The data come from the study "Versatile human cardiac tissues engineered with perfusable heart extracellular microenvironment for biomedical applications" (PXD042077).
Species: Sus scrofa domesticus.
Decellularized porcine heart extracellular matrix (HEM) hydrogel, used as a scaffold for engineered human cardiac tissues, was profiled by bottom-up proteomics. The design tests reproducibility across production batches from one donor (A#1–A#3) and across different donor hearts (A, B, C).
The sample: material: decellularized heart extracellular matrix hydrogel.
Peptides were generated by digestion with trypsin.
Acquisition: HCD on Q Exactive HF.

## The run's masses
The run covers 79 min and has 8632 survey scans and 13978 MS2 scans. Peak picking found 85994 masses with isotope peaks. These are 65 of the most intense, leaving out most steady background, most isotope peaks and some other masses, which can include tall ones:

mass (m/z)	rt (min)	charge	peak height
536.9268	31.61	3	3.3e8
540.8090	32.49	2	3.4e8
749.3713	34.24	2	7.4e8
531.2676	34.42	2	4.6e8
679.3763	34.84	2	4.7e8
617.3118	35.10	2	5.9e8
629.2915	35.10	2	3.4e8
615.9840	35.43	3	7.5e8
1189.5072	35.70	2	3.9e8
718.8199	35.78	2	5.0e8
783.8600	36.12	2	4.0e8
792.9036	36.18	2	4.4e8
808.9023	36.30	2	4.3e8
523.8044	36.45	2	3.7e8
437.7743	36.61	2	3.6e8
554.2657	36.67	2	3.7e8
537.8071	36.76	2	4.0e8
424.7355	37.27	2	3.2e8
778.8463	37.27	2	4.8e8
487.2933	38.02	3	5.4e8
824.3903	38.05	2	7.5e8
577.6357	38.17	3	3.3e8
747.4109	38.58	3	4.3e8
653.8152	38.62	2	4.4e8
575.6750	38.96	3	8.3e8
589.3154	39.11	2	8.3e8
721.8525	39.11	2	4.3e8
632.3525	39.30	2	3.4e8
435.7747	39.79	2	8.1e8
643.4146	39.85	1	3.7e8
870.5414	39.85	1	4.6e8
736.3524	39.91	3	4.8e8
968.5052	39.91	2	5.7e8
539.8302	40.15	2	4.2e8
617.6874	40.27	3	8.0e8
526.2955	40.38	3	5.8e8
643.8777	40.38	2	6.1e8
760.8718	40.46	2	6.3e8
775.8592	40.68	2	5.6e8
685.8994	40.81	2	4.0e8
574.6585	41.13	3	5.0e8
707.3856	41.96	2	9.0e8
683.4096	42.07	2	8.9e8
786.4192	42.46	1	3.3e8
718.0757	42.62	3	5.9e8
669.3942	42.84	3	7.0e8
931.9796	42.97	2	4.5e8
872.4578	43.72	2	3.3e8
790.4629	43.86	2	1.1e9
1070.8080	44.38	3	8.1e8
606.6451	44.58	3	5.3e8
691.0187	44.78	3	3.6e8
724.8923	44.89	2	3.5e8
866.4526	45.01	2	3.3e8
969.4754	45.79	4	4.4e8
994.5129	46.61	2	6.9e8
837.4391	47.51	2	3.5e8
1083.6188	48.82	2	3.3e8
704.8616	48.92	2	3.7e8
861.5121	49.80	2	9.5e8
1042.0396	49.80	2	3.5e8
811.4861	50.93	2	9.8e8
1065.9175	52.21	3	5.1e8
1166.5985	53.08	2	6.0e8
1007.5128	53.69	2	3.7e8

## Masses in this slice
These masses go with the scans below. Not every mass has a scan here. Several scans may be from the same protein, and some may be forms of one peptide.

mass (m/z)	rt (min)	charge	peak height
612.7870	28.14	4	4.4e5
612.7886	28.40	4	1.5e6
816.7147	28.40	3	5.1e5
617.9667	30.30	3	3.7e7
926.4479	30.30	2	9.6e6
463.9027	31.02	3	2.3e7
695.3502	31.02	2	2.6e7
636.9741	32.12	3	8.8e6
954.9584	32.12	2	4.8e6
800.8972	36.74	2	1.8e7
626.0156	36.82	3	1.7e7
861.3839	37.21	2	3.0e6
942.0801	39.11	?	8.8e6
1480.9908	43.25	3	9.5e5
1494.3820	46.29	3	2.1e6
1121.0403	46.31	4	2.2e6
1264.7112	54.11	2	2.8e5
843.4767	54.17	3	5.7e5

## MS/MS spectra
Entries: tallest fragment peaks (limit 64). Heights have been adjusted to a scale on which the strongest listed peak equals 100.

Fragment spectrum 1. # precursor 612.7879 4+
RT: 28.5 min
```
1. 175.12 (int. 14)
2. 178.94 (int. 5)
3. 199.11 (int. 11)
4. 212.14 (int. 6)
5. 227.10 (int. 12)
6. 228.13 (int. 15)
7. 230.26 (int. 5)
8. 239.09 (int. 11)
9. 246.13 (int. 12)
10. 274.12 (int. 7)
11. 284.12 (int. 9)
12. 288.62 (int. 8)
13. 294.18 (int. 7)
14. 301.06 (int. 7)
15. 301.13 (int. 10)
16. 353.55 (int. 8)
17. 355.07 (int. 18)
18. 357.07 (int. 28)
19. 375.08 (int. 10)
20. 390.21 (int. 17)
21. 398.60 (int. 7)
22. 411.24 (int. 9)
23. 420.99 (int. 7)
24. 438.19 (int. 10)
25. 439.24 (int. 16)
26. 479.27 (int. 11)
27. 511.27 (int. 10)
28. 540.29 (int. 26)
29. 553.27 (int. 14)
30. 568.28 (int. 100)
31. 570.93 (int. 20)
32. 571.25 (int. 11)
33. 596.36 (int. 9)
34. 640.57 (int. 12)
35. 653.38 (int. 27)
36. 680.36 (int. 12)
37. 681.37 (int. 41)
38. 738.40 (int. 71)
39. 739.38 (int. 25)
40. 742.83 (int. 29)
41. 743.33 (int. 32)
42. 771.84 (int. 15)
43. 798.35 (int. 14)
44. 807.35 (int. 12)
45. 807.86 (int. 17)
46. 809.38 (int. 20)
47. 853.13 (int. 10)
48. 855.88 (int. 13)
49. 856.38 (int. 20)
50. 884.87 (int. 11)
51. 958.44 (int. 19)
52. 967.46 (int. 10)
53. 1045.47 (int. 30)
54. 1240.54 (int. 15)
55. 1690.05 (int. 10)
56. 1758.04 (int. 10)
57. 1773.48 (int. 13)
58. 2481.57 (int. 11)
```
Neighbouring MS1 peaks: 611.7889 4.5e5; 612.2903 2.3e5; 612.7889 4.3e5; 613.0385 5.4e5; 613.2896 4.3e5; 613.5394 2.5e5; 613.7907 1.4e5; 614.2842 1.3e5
Fragment annotation:
  175.12 y1
  199.11 internal-PE-CO
  227.10 internal-PE
  284.12 internal-GPE
  390.21 y3
  439.24 b4
  540.29 a5
  553.27 y4
  568.28 b5
  570.93 y15+++
  653.38 a6
  681.37 b6
  738.40 b7
  742.83 y13++
  798.35 y14-H2O++
  807.35 y14++
  855.88 y15++
  856.38 y15++ 13C
  958.44 y7
  1045.47 y8
What it could be:
  (cam)-RPGAELGPEGSTGHSYNQYSQR, probability 70%
Protein: Fibronectin (FN1, A0A8D1VDG8), if the peptide is right

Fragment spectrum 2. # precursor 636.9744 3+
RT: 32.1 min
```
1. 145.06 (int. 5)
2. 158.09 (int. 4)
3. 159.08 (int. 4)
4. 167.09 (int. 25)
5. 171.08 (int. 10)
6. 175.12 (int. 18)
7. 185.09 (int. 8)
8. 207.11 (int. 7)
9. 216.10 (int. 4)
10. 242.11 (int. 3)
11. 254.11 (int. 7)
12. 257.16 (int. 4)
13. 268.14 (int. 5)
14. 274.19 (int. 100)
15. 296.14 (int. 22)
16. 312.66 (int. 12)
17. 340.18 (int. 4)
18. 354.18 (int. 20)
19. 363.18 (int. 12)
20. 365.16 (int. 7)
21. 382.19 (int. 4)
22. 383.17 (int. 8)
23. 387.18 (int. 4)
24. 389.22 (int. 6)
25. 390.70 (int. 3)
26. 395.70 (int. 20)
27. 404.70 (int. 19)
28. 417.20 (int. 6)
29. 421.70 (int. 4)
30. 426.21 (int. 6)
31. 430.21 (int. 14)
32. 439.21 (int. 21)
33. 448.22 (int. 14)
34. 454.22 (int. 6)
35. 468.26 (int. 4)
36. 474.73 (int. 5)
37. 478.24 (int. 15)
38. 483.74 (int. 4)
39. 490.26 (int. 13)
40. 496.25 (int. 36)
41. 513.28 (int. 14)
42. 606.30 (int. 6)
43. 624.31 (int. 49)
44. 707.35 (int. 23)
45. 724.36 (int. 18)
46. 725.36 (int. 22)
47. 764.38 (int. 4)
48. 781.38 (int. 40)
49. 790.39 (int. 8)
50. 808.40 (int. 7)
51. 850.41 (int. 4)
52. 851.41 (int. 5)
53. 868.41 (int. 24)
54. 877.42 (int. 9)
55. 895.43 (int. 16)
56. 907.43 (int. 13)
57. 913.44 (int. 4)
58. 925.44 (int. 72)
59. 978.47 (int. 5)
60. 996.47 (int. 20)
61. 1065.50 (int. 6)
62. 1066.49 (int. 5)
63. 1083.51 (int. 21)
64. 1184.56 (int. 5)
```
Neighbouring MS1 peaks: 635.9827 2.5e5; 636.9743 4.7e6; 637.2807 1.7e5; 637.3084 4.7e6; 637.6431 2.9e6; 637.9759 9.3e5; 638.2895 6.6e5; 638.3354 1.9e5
Fragment annotation:
  145.06 internal-GS
  158.09 y1-NH3
  159.08 internal-SA
  167.09 a1
  175.12 y1
  216.10 internal-SAG
  257.16 y2-NH3
  268.14 a2
  274.19 y2
  296.14 b2
  312.66 b5++
  354.18 b6-H2O++
  363.18 b6++
  365.16 b3-H2O
  382.19 y7-H2O++
  383.17 b3
  389.22 y3
  404.70 b7-H2O++
  448.22 b8-H2O++
  454.22 y9-H2O++
  468.26 a4
  478.24 b4-H2O
  483.74 b9-H2O++
  490.26 y4
  496.25 b4
  606.30 b5-H2O
  624.31 b5
  724.36 y6
  725.36 b6
  781.38 y7
  808.40 b7-H2O
  850.41 y8-H2O
  868.41 y8
  895.43 b8-H2O
  907.43 y9-H2O
  913.44 b8
  925.44 y9
  978.47 y10-H2O
  996.47 y10
  1065.50 y11-H2O
  1066.49 y11-NH3
  1083.51 y11
  1184.56 y12
What it could be:
  (cam)-HTSLQTTSAGSGSFTDVR, probability 70%
  H(cam)TSLQTTSAGSGSFTDVR, probability 5%
Protein: Fibronectin (FN1, A0A8D1VDG8), if the peptide is right

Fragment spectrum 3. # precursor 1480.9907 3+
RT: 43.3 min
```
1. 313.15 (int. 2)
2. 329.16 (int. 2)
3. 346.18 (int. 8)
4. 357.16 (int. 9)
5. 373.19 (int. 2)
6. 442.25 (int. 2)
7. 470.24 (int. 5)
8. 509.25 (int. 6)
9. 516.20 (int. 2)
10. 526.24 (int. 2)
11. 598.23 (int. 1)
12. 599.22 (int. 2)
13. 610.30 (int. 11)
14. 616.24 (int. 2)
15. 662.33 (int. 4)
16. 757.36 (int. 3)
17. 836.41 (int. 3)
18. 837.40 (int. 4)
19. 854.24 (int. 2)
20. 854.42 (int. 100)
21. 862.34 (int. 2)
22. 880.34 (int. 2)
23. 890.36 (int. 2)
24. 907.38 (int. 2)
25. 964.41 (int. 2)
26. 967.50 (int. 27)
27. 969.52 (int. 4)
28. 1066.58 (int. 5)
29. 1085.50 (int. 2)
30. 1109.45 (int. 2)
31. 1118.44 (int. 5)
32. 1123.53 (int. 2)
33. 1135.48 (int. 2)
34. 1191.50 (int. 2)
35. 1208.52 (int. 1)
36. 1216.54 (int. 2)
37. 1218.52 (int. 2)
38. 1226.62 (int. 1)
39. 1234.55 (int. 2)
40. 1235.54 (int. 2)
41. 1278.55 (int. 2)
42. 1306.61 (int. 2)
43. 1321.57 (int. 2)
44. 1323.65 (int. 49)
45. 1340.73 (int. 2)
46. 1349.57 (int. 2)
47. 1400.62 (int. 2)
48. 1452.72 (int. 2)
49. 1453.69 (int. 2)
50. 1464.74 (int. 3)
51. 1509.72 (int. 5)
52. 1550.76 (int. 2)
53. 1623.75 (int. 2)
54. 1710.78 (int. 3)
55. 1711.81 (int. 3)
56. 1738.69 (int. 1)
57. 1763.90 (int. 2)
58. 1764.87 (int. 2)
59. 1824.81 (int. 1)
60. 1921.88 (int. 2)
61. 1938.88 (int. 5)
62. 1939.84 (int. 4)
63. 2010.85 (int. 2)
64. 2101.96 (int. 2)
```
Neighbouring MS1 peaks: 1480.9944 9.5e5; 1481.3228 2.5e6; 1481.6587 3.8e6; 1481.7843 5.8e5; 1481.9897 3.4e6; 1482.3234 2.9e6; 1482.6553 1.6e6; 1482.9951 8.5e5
Fragment annotation:
  346.18 y3
  357.16 internal-PC(cam)V
  373.19 b3
  470.24 internal-PC(cam)VL
  509.25 y4
  516.20 b4-NH3
  610.30 y5
  662.33 y11++
  757.36 y6
  836.41 y7-H2O
  837.40 y7-NH3
  854.42 y7
  890.36 b7-NH3
  907.38 b7
  964.41 b8
  967.50 y8
  1066.58 y9
  1118.44 b10-NH3
  1135.48 b10
  1216.54 y22++
  1226.62 y10
  1234.55 b11
  1235.54 b11 13C
  1306.61 y11-NH3
  1321.57 b12
  1323.65 y11
  1452.72 y12
  1509.72 y13
  1623.75 y14
  1710.78 y15
  1738.69 b15
  1824.81 y16
  1921.88 y18-NH3
  1938.88 y18
  2101.96 y19
What it could be:
  QMLC(cam)TC(cam)LGNGVSC(cam)QETAVTQTYGGNSNGEPC(cam)VLPFTYNGR, probability 99%
Protein: Fibronectin (FN1, A0A8D1VDG8)

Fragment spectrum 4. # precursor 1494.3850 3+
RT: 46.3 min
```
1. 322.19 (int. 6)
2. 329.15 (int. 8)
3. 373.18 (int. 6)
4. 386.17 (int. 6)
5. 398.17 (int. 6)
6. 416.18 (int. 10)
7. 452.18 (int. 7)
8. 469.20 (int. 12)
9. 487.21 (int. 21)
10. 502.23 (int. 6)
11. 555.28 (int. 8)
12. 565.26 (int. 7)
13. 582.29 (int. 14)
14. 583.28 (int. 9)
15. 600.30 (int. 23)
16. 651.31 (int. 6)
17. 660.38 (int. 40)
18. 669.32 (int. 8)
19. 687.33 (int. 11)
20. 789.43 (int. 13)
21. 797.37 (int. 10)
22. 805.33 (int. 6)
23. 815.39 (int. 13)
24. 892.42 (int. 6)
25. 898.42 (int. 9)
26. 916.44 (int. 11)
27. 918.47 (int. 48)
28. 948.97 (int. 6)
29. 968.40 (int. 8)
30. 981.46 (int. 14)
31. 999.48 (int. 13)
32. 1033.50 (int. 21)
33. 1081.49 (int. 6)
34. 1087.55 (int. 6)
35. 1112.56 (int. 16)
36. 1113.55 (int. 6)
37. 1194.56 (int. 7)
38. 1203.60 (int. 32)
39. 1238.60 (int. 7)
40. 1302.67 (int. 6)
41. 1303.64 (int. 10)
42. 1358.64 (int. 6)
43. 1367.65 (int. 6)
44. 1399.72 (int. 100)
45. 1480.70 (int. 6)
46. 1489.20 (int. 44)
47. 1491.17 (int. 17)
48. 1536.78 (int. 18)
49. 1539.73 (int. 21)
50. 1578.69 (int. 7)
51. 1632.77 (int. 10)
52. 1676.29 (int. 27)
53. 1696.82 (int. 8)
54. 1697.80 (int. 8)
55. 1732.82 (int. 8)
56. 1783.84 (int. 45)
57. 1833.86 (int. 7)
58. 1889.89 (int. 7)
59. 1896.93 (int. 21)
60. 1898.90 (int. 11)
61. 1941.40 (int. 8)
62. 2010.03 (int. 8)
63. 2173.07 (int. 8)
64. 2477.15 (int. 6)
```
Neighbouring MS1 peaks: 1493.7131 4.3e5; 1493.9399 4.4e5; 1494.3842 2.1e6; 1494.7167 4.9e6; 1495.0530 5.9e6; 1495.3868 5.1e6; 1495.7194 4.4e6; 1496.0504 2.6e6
Fragment annotation:
  322.19 y2
  329.15 internal-QEA
  373.18 internal-PFQ
  386.17 internal-GQEA
  398.17 b4-H2O
  416.18 b4
  469.20 b5-H2O
  487.21 b5
  502.23 internal-PFQE
  582.29 b6-H2O
  600.30 b6
  660.38 y5
  669.32 b7-H2O
  687.33 b7
  789.43 y6
  797.37 b8-H2O
  815.39 b8
  892.42 y15++
  898.42 b9-H2O
  916.44 b9
  918.47 y7
  948.97 y16++
  999.48 b10-H2O
  1033.50 y8
  1112.56 b11-H2O
  1113.55 b11-NH3
  1203.60 y10
  1238.60 y21++
  1302.67 y11
  1358.64 y23-NH3++
  1399.72 y12
  1480.70 y25-NH3++
  1489.20 y25++
  1536.78 y13
  1539.73 y26++
  1632.77 y27++
  1676.29 y28++
  1696.82 y14
  1732.82 y29++
  1783.84 y15
  1833.86 y31++
  1896.93 y16
  2010.03 y17
  2173.07 y18
What it could be:
  TGQEALSQTTISWTPFQESSEYIISC(cam)HPVGIDEEPLQFR, probability 99%
Protein: Fibronectin (FN1, A0A8D1VDG8)

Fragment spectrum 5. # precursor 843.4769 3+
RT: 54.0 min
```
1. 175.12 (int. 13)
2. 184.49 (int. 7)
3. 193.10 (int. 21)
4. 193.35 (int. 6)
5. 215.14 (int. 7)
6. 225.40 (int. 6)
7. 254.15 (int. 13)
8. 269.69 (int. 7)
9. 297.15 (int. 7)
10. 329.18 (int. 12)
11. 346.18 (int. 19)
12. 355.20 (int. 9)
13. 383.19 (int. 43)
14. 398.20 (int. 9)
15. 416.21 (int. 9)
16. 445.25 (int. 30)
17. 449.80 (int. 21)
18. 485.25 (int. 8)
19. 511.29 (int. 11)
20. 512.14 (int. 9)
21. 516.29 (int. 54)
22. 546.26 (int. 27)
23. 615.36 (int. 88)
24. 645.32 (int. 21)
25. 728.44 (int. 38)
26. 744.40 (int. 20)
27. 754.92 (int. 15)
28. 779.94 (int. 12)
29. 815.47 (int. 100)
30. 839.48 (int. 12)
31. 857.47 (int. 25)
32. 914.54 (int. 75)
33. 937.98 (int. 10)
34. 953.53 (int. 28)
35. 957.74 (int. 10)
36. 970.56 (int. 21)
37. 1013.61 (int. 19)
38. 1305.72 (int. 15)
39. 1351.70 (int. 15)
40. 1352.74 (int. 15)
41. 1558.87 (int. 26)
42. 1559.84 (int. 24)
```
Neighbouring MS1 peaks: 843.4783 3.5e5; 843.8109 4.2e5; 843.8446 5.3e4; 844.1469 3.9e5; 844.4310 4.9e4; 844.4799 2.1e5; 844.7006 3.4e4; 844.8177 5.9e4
Fragment annotation:
  175.12 y1
  215.14 internal-IT
  254.15 internal-PGV
  297.15 b3-H2O
  329.18 internal-LTN
  346.18 y3
  398.20 b4-H2O
  416.21 b4
  445.25 y4
  511.29 b5-H2O
  516.29 y5
  546.26 internal-PGVEY
  615.36 y6
  645.32 internal-PGVEYV
  728.44 y7
  744.40 b7
  779.94 y15++
  815.47 y8
  857.47 b8
  914.54 y9
  953.53 b9-NH3
  970.56 b9
  1013.61 y10
  1305.72 y12
  1352.74 b13
  1558.87 y15
What it could be:
  NSITLTNLIPGVEYVVSIVAVNGR, probability 99%
Protein: Fibronectin (FN1, A0A8D1VDG8)

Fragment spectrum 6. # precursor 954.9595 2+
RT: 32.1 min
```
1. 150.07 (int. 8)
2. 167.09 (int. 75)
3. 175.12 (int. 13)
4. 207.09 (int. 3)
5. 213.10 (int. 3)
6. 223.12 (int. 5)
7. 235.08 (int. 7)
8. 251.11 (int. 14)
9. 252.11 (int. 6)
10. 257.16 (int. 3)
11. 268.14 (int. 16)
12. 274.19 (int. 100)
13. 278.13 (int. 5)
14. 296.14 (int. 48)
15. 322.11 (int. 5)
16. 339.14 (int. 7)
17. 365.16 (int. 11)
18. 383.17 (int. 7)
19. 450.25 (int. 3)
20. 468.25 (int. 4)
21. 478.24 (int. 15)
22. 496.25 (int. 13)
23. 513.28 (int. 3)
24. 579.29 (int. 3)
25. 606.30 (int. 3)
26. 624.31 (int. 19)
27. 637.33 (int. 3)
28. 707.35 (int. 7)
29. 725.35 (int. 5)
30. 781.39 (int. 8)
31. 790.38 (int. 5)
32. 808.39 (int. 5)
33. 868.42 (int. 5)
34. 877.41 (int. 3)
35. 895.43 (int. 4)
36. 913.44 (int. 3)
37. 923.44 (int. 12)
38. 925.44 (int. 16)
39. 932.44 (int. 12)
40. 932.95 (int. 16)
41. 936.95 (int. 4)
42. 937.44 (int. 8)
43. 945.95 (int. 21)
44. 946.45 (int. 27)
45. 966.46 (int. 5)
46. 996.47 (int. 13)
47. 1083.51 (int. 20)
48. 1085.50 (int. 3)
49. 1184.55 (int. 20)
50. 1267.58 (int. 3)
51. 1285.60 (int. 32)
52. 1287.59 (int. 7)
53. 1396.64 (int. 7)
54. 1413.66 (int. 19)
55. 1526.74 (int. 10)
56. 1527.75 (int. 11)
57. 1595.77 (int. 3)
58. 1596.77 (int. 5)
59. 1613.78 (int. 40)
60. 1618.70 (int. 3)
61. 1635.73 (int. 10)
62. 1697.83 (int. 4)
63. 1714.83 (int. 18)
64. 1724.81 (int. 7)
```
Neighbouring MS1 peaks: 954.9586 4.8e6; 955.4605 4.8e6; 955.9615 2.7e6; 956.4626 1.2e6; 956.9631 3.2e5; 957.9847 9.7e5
Fragment annotation:
  167.09 a1
  175.12 y1
  257.16 y2-NH3
  268.14 a2
  274.19 y2
  278.13 b2-H2O
  296.14 b2
  365.16 b3-H2O
  383.17 b3
  468.25 a4
  478.24 b4-H2O
  496.25 b4
  606.30 b5-H2O
  624.31 b5
  637.33 y5
  725.35 b6
  781.39 y7
  808.39 b7-H2O
  868.42 y8
  895.43 b8-H2O
  913.44 b8
  925.44 y9
  945.95 p-H2O++
  946.45 p-NH3++
  966.46 b9-H2O
  996.47 y10
  1083.51 y11
  1184.55 y12
  1267.58 y13-H2O
  1285.60 y13
  1396.64 y14-NH3
  1413.66 y14
  1526.74 y15
  1527.75 y15 13C
  1595.77 y16-H2O
  1596.77 y16-H2O 13C
  1613.78 y16
  1618.70 b16-NH3
  1635.73 b16
  1714.83 y17
What it could be:
  H(cam)TSLQTTSAGSGSFTDVR, probability 50%
  (cam)-HTSLQTTSAGSGSFTDVR, probability 40%
Protein: Fibronectin (FN1, A0A8D1VDG8)

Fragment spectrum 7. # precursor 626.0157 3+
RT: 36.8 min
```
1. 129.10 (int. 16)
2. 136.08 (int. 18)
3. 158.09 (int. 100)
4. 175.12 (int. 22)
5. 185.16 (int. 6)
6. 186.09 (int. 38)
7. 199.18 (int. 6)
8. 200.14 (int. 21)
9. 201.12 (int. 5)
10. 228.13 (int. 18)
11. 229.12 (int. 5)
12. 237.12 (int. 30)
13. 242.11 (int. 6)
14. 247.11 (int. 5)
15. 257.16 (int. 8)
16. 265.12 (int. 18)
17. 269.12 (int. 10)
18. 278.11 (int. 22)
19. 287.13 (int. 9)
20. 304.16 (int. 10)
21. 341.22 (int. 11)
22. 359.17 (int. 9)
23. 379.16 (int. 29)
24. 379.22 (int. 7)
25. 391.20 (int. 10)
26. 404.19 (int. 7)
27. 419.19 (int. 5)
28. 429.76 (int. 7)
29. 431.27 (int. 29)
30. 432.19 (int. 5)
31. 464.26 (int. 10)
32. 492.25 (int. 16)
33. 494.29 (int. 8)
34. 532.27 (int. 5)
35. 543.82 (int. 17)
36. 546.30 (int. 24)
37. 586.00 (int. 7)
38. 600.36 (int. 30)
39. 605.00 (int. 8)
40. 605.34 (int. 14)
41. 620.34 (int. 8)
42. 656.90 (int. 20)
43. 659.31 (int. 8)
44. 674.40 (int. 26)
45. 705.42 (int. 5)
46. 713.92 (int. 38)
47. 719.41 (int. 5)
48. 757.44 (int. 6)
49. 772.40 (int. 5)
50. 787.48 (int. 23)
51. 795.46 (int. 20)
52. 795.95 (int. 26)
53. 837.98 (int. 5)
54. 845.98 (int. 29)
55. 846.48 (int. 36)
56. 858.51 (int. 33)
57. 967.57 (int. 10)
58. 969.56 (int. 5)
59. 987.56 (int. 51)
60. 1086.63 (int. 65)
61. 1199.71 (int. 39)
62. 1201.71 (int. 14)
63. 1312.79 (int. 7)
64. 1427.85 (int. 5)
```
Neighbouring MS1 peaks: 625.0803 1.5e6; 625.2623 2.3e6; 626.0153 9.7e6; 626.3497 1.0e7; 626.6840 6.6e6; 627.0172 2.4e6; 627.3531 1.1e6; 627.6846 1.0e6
Fragment annotation:
  136.08 Y immonium
  158.09 a2
  175.12 y1
  186.09 b2
  200.14 internal-NI-CO
  201.12 internal-VE-CO
  228.13 internal-NI
  229.12 internal-VE
  237.12 internal-TY-CO
  247.11 internal-TY-H2O
  257.16 internal-QK
  265.12 internal-TY
  269.12 b3-H2O
  278.11 internal-YN
  287.13 b3
  341.22 internal-NII
  379.16 internal-TYN
  391.20 internal-YNI
  429.76 y7++
  431.27 y3
  432.19 b4-H2O
  492.25 internal-TYNI
  494.29 y8++
  543.82 y9++
  546.30 y4
  600.36 y10++
  620.34 p-NH3+++
  656.90 y11++
  674.40 y5
  705.42 y12-NH3++
  713.92 y12++
  772.40 b7-H2O
  787.48 y6
  795.46 y13++
  795.95 y13++ 13C
  845.98 y14++
  846.48 y14++ 13C
  858.51 y7
  987.56 y8
  1086.63 y9
  1199.71 y10
  1312.79 y11
What it could be:
  (cam)-GATYNIIVEALKDQKR, probability 65%
Protein: Fibronectin (FN1, A0A8D1VDG8), if the peptide is right

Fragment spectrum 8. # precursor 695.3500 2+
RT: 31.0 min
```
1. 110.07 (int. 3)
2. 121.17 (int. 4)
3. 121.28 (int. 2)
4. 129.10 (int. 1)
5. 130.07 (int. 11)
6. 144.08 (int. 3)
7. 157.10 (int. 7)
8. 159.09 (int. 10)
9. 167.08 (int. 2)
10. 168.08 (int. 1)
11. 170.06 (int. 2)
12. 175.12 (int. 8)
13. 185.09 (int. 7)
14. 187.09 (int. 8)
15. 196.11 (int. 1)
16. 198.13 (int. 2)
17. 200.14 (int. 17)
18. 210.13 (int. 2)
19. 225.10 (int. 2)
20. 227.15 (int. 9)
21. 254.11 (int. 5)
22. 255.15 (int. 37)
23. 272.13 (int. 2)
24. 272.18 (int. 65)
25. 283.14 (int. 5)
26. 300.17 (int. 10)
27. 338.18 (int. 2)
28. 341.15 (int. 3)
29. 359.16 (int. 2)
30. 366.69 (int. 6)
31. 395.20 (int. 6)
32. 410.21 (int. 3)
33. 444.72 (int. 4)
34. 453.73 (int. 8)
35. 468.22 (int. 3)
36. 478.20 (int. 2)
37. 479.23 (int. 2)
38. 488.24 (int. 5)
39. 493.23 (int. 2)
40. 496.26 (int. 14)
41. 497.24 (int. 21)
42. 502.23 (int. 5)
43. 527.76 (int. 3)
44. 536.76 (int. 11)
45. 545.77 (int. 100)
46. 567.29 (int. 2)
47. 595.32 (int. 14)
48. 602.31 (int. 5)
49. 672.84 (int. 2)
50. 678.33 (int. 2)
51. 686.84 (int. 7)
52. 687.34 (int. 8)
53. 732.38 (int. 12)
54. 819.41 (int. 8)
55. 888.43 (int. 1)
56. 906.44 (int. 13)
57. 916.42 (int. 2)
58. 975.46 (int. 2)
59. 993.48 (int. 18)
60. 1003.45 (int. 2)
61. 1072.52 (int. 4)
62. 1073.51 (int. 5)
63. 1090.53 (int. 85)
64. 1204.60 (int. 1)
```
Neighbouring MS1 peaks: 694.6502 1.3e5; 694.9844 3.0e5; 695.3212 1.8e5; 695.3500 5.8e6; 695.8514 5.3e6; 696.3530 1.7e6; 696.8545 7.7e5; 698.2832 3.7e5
Fragment annotation:
  110.07 H immonium
  157.10 internal-PS-CO
  159.09 W immonium
  167.08 internal-PS-H2O
  175.12 y1
  185.09 internal-PS
  225.10 internal-SH
  254.11 internal-PSS-H2O
  272.13 internal-PSS
  272.18 a2
  300.17 b2
  338.18 y2
  359.16 internal-PSSS
  366.69 y6++
  395.20 y3
  410.21 y7++
  444.72 y8-H2O++
  453.73 y8++
  479.23 y4-NH3
  488.24 y9-H2O++
  497.24 y9++
  536.76 y10-H2O++
  545.77 y10++
  595.32 y5
  602.31 y11++
  686.84 p-NH3++
  687.34 p-NH3++ 13C
  732.38 y6
  819.41 y7
  888.43 y8-H2O
  906.44 y8
  975.46 y9-H2O
  993.48 y9
  1072.52 y10-H2O
  1073.51 y10-NH3
  1090.53 y10
What it could be:
  WLPSSSHVTGYR, probability 99%
Protein: Fibronectin (FN1, A0A8D1VDG8)

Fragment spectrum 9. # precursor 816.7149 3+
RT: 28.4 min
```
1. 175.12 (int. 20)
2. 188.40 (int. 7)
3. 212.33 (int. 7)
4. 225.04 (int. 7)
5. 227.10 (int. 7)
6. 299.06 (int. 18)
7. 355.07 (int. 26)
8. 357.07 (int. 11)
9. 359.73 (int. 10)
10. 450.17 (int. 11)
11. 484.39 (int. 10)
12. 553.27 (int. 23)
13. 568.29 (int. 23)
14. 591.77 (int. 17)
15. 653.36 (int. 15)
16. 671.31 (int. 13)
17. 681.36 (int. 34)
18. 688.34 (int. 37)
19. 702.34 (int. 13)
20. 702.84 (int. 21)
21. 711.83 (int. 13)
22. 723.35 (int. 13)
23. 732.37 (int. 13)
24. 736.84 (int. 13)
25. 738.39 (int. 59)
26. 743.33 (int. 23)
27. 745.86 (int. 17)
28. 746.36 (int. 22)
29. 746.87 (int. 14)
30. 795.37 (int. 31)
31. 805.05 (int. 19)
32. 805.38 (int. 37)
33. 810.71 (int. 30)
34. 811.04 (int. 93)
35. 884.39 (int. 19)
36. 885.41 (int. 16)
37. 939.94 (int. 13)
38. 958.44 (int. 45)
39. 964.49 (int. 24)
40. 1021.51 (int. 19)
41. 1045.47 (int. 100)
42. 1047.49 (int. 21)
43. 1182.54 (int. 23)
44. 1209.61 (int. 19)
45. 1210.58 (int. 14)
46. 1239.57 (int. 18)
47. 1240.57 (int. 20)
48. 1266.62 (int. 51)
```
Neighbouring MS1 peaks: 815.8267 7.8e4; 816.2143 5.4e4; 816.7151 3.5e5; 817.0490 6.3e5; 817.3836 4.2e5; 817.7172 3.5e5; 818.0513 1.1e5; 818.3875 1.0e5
Fragment annotation:
  175.12 y1
  227.10 internal-PE
  553.27 y4
  568.29 b5
  591.77 y9++
  681.36 b6
  702.34 b14++
  702.84 b14++ 13C
  736.84 b15-H2O++
  738.39 b7
  745.86 b15++
  746.36 b15++ 13C
  795.37 y6
  810.71 p-H2O+++
  811.04 p-NH3+++
  884.39 b17++
  939.94 b18-NH3++
  958.44 y7
  964.49 b9
  1021.51 b10
  1045.47 y8
  1182.54 y9
  1209.61 b12
  1239.57 y10
  1240.57 y10 13C
  1266.62 b13
What it could be:
  (cam)-RPGAELGPEGSTGHSYNQYSQR, probability 55%
  RPGAE(cam)LGPEGSTGHSYNQYSQR, probability 5%
Protein: Fibronectin (FN1, A0A8D1VDG8), if the peptide is right

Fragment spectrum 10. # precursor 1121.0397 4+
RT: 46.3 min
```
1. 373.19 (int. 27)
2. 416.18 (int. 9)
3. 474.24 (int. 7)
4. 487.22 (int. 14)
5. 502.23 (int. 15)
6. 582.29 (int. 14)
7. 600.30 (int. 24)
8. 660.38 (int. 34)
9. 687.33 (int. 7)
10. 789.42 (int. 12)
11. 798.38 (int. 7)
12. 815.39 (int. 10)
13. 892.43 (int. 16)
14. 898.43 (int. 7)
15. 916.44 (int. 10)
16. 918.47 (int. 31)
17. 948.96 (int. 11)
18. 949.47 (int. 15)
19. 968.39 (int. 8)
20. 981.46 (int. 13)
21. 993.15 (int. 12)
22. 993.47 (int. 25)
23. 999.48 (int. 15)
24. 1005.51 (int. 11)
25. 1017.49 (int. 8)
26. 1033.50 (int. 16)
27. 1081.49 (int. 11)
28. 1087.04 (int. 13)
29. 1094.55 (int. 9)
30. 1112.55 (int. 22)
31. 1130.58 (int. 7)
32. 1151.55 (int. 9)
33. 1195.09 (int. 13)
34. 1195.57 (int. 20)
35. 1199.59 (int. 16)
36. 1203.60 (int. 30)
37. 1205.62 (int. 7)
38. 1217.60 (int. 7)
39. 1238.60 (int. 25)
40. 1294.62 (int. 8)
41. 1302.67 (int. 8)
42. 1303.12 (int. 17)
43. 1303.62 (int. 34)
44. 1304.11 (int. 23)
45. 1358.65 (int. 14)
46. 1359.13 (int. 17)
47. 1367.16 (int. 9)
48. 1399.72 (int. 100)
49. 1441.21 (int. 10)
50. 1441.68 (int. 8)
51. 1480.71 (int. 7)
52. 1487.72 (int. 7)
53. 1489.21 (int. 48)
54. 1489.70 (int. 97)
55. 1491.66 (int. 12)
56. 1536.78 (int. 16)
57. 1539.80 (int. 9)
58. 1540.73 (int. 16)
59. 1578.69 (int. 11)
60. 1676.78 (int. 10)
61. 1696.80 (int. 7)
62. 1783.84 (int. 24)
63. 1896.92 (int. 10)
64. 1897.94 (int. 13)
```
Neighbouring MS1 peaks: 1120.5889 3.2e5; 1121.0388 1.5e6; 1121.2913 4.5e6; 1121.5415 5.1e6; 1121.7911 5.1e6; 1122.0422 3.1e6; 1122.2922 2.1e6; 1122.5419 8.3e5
Same neutral mass as scan 4, at another charge and at about the same time. Shared peaks include scan 4's y13, y14, y15, y15++, y16, y16++, y21++ and y25++.
Fragment annotation:
  373.19 internal-PFQ
  416.18 b4
  474.24 internal-TPFQ
  487.22 b5
  502.23 internal-PFQE
  582.29 b6-H2O
  600.30 b6
  660.38 y5
  687.33 b7
  789.42 y6
  815.39 b8
  892.43 y15++
  898.43 b9-H2O
  916.44 b9
  918.47 y7
  948.96 y16++
  949.47 y16++ 13C
  993.15 y25+++
  999.48 b10-H2O
  1005.51 y17++
  1017.49 b10
  1033.50 y8
  1087.04 y18++
  1112.55 b11-H2O
  1130.58 b11
  1151.55 y19++
  1195.09 y20++
  1199.59 b12-H2O
  1203.60 y10
  1217.60 b12
  1238.60 y21++
  1294.62 y33+++
  1302.67 y11
  1303.12 y22++
  1303.62 y22++ 13C
  1358.65 y23-NH3++
  1367.16 y23++
  1399.72 y12
  1441.68 y37+++
  1480.71 y25-NH3++
  1487.72 b14-NH3
  1489.21 y25++
  1489.70 y25++ 13C
  1536.78 y13
  1696.80 y14
  1783.84 y15
  1896.92 y16
  1897.94 y32++
What it could be:
  TGQEALSQTTISWTPFQESSEYIISC(cam)HPVGIDEEPLQFR, probability 99%
Protein: Fibronectin (FN1, A0A8D1VDG8)

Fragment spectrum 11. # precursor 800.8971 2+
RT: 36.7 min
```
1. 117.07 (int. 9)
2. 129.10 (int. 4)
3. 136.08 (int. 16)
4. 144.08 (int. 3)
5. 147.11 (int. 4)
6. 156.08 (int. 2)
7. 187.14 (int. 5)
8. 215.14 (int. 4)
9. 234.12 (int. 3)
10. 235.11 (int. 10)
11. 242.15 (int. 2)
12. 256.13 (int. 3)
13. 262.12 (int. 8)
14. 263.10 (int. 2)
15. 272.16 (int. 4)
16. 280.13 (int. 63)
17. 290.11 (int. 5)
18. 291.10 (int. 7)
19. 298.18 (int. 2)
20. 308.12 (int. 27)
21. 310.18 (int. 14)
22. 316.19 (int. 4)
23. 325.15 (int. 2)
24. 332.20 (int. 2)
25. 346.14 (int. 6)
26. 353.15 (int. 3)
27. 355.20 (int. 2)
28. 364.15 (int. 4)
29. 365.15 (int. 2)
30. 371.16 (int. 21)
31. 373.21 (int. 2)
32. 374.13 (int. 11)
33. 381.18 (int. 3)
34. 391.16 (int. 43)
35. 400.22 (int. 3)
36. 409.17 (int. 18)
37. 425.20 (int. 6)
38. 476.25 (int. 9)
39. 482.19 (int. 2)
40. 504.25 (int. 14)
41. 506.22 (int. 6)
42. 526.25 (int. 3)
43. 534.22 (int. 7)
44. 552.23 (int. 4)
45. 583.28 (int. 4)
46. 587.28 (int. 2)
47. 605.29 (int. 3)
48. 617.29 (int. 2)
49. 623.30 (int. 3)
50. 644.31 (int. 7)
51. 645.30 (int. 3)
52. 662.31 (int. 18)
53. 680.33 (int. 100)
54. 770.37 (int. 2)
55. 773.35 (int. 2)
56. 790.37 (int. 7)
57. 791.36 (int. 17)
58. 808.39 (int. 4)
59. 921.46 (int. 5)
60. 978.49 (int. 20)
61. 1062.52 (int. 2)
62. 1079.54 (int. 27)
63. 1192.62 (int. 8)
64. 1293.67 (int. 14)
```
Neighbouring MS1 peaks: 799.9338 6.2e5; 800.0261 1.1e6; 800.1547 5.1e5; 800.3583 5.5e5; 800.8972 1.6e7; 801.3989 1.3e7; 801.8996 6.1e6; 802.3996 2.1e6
Fragment annotation:
  117.07 a1
  129.10 y1-H2O
  136.08 Y immonium
  147.11 y1
  187.14 internal-TI-CO
  215.14 internal-TI
  242.15 internal-LQ
  256.13 internal-PGT
  272.16 internal-ITG
  280.13 a2
  290.11 b2-H2O
  298.18 internal-TIT-H2O
  308.12 b2
  310.18 y2
  316.19 internal-TIT
  371.16 internal-PGTD
  373.21 internal-TITG
  381.18 a3
  391.16 b3-H2O
  400.22 internal-TGLQ
  409.17 b3
  425.20 y3
  504.25 b4-H2O
  526.25 y4
  534.22 internal-PGTDY
  583.28 y5
  605.29 b5-H2O
  623.30 b5
  662.31 b6-H2O
  680.33 b6
  790.37 y7-H2O
  791.36 y7-NH3
  808.39 y7
  921.46 b8
  978.49 y9
  1062.52 y10-NH3
  1079.54 y10
  1192.62 y11
  1293.67 y12
What it could be:
  (cam)-SYTITGLQPGTDYK, probability 70%
Protein: Fibronectin (FN1, A0A8D1VDG8), if the peptide is right

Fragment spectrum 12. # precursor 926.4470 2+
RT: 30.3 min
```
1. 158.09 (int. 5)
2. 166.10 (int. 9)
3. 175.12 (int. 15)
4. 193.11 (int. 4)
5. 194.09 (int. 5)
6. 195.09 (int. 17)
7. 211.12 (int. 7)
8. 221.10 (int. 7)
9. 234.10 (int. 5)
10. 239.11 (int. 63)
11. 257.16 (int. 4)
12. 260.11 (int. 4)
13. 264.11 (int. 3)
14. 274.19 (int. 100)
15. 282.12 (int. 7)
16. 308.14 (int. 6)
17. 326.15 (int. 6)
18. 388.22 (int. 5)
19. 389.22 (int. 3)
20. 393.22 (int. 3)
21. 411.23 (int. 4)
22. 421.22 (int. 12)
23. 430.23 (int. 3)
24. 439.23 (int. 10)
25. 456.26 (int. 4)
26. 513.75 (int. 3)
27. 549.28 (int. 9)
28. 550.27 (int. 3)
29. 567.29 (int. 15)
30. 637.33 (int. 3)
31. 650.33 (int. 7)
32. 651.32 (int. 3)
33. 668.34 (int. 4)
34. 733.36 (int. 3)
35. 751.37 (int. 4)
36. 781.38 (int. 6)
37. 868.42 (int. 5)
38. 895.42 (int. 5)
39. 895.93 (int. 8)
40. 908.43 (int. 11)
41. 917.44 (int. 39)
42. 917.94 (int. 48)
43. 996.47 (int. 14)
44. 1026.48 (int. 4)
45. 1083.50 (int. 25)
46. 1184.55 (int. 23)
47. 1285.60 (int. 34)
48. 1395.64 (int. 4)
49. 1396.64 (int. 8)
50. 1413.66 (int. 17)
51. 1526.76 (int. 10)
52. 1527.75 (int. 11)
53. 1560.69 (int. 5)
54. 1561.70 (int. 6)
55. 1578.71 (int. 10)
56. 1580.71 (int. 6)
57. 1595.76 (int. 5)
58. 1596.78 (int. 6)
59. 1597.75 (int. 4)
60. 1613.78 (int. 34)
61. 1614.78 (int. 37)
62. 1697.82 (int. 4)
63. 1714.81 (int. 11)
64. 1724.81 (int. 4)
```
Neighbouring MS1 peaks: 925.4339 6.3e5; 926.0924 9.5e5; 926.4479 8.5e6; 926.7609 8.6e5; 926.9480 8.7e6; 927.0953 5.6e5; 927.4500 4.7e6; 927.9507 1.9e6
Fragment annotation:
  158.09 y1-NH3
  175.12 y1
  211.12 a2
  221.10 b2-H2O
  239.11 b2
  257.16 y2-NH3
  274.19 y2
  308.14 b3-H2O
  326.15 b3
  389.22 y3
  411.23 a4
  421.22 b4-H2O
  430.23 internal-TSLQ
  439.23 b4
  549.28 b5-H2O
  567.29 b5
  637.33 y5
  650.33 b6-H2O
  668.34 b6
  751.37 b7-H2O
  781.38 y7
  868.42 y8
  917.44 p-H2O++
  917.94 p-NH3++
  996.47 y10
  1083.50 y11
  1184.55 y12
  1285.60 y13
  1395.64 y14-H2O
  1396.64 y14-NH3
  1413.66 y14
  1526.76 y15
  1527.75 y15 13C
  1560.69 b16-H2O
  1561.70 b16-H2O 13C
  1578.71 b16
  1595.76 y16-H2O
  1596.78 y16-H2O 13C
  1613.78 y16
  1614.78 y16 13C
What it could be:
  HTSLQTTSAGSGSFTDVR, probability 99%
Protein: Fibronectin (FN1, A0A8D1VDG8)

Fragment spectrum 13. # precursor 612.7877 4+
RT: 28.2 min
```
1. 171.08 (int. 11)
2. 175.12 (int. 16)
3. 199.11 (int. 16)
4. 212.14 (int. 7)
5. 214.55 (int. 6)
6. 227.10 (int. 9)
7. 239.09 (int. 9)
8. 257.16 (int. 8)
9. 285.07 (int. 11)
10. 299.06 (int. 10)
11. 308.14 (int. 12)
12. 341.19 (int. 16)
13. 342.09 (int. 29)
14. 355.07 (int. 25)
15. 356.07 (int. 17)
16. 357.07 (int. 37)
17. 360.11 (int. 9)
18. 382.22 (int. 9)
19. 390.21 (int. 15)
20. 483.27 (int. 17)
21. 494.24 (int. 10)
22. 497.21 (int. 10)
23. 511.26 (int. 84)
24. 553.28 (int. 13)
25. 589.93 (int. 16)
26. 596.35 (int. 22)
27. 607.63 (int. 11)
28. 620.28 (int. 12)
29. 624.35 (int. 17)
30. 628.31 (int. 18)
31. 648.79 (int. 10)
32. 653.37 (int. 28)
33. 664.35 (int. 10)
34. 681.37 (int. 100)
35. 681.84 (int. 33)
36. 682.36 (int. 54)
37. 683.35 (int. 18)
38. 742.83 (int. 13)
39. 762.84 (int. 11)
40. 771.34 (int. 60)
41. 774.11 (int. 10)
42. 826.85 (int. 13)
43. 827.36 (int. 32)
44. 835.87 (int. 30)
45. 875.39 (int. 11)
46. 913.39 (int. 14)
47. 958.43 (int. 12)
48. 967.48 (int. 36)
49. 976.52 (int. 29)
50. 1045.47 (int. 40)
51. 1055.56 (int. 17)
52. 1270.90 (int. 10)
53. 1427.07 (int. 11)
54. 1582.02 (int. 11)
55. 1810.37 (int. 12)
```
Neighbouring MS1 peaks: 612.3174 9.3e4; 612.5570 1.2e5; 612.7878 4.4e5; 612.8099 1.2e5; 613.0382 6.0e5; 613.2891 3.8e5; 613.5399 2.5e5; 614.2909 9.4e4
Fragment annotation:
  175.12 y1
  199.11 internal-PE-CO
  227.10 internal-PE
  341.19 b7++
  382.22 b4
  390.21 y3
  483.27 a5
  494.24 b5-NH3
  511.26 b5
  553.28 y4
  589.93 b17+++
  596.35 a6
  620.28 y9++
  624.35 b6
  648.79 y10++
  653.37 a7
  664.35 b7-NH3
  681.37 b7
  742.83 y12++
  762.84 y13-NH3++
  771.34 y13++
  826.85 y14-H2O++
  827.36 y14-NH3++
  835.87 y14++
  875.39 b17-H2O++
  958.43 y7
  1045.47 y8
What it could be:
  RPGAELGPEGSTGH(cam)SYNQYSQR, probability 90%
Protein: Fibronectin (FN1, A0A8D1VDG8)

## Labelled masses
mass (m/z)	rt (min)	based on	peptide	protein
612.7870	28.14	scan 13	RPGAELGPEGSTGH(cam)SYNQYSQR	FN1
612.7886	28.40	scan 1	(cam)-RPGAELGPEGSTGHSYNQYSQR (uncertain)	FN1, if the peptide is right
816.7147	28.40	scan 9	(cam)-RPGAELGPEGSTGHSYNQYSQR (uncertain)	FN1, if the peptide is right
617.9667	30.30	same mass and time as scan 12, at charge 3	HTSLQTTSAGSGSFTDVR	FN1
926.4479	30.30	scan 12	HTSLQTTSAGSGSFTDVR	FN1
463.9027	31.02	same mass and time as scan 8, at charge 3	WLPSSSHVTGYR	FN1
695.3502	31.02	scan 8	WLPSSSHVTGYR	FN1
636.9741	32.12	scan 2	(cam)-HTSLQTTSAGSGSFTDVR (uncertain)	FN1, if the peptide is right
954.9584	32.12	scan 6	H(cam)TSLQTTSAGSGSFTDVR (site uncertain)	FN1
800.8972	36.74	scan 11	(cam)-SYTITGLQPGTDYK (uncertain)	FN1, if the peptide is right
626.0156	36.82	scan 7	(cam)-GATYNIIVEALKDQKR (uncertain)	FN1, if the peptide is right
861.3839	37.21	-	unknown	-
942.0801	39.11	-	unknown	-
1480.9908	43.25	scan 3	QMLC(cam)TC(cam)LGNGVSC(cam)QETAVTQTYGGNSNGEPC(cam)VLPFTYNGR	FN1
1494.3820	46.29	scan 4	TGQEALSQTTISWTPFQESSEYIISC(cam)HPVGIDEEPLQFR	FN1
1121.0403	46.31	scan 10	TGQEALSQTTISWTPFQESSEYIISC(cam)HPVGIDEEPLQFR	FN1
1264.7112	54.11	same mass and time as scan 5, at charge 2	NSITLTNLIPGVEYVVSIVAVNGR	FN1
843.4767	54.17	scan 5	NSITLTNLIPGVEYVVSIVAVNGR	FN1

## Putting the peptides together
- Scans 3, 4, 5, 6, 8, 10, 12 and 13: 6 peptides of Fibronectin (FN1, A0A8D1VDG8). These scans cover residues 274-291, 331-370, 1503-1526, 1654-1665, 2203-2241 and 2427-2448 of its 2478 residues. Scans 1, 2, 7, 9 and 11 may belong here too.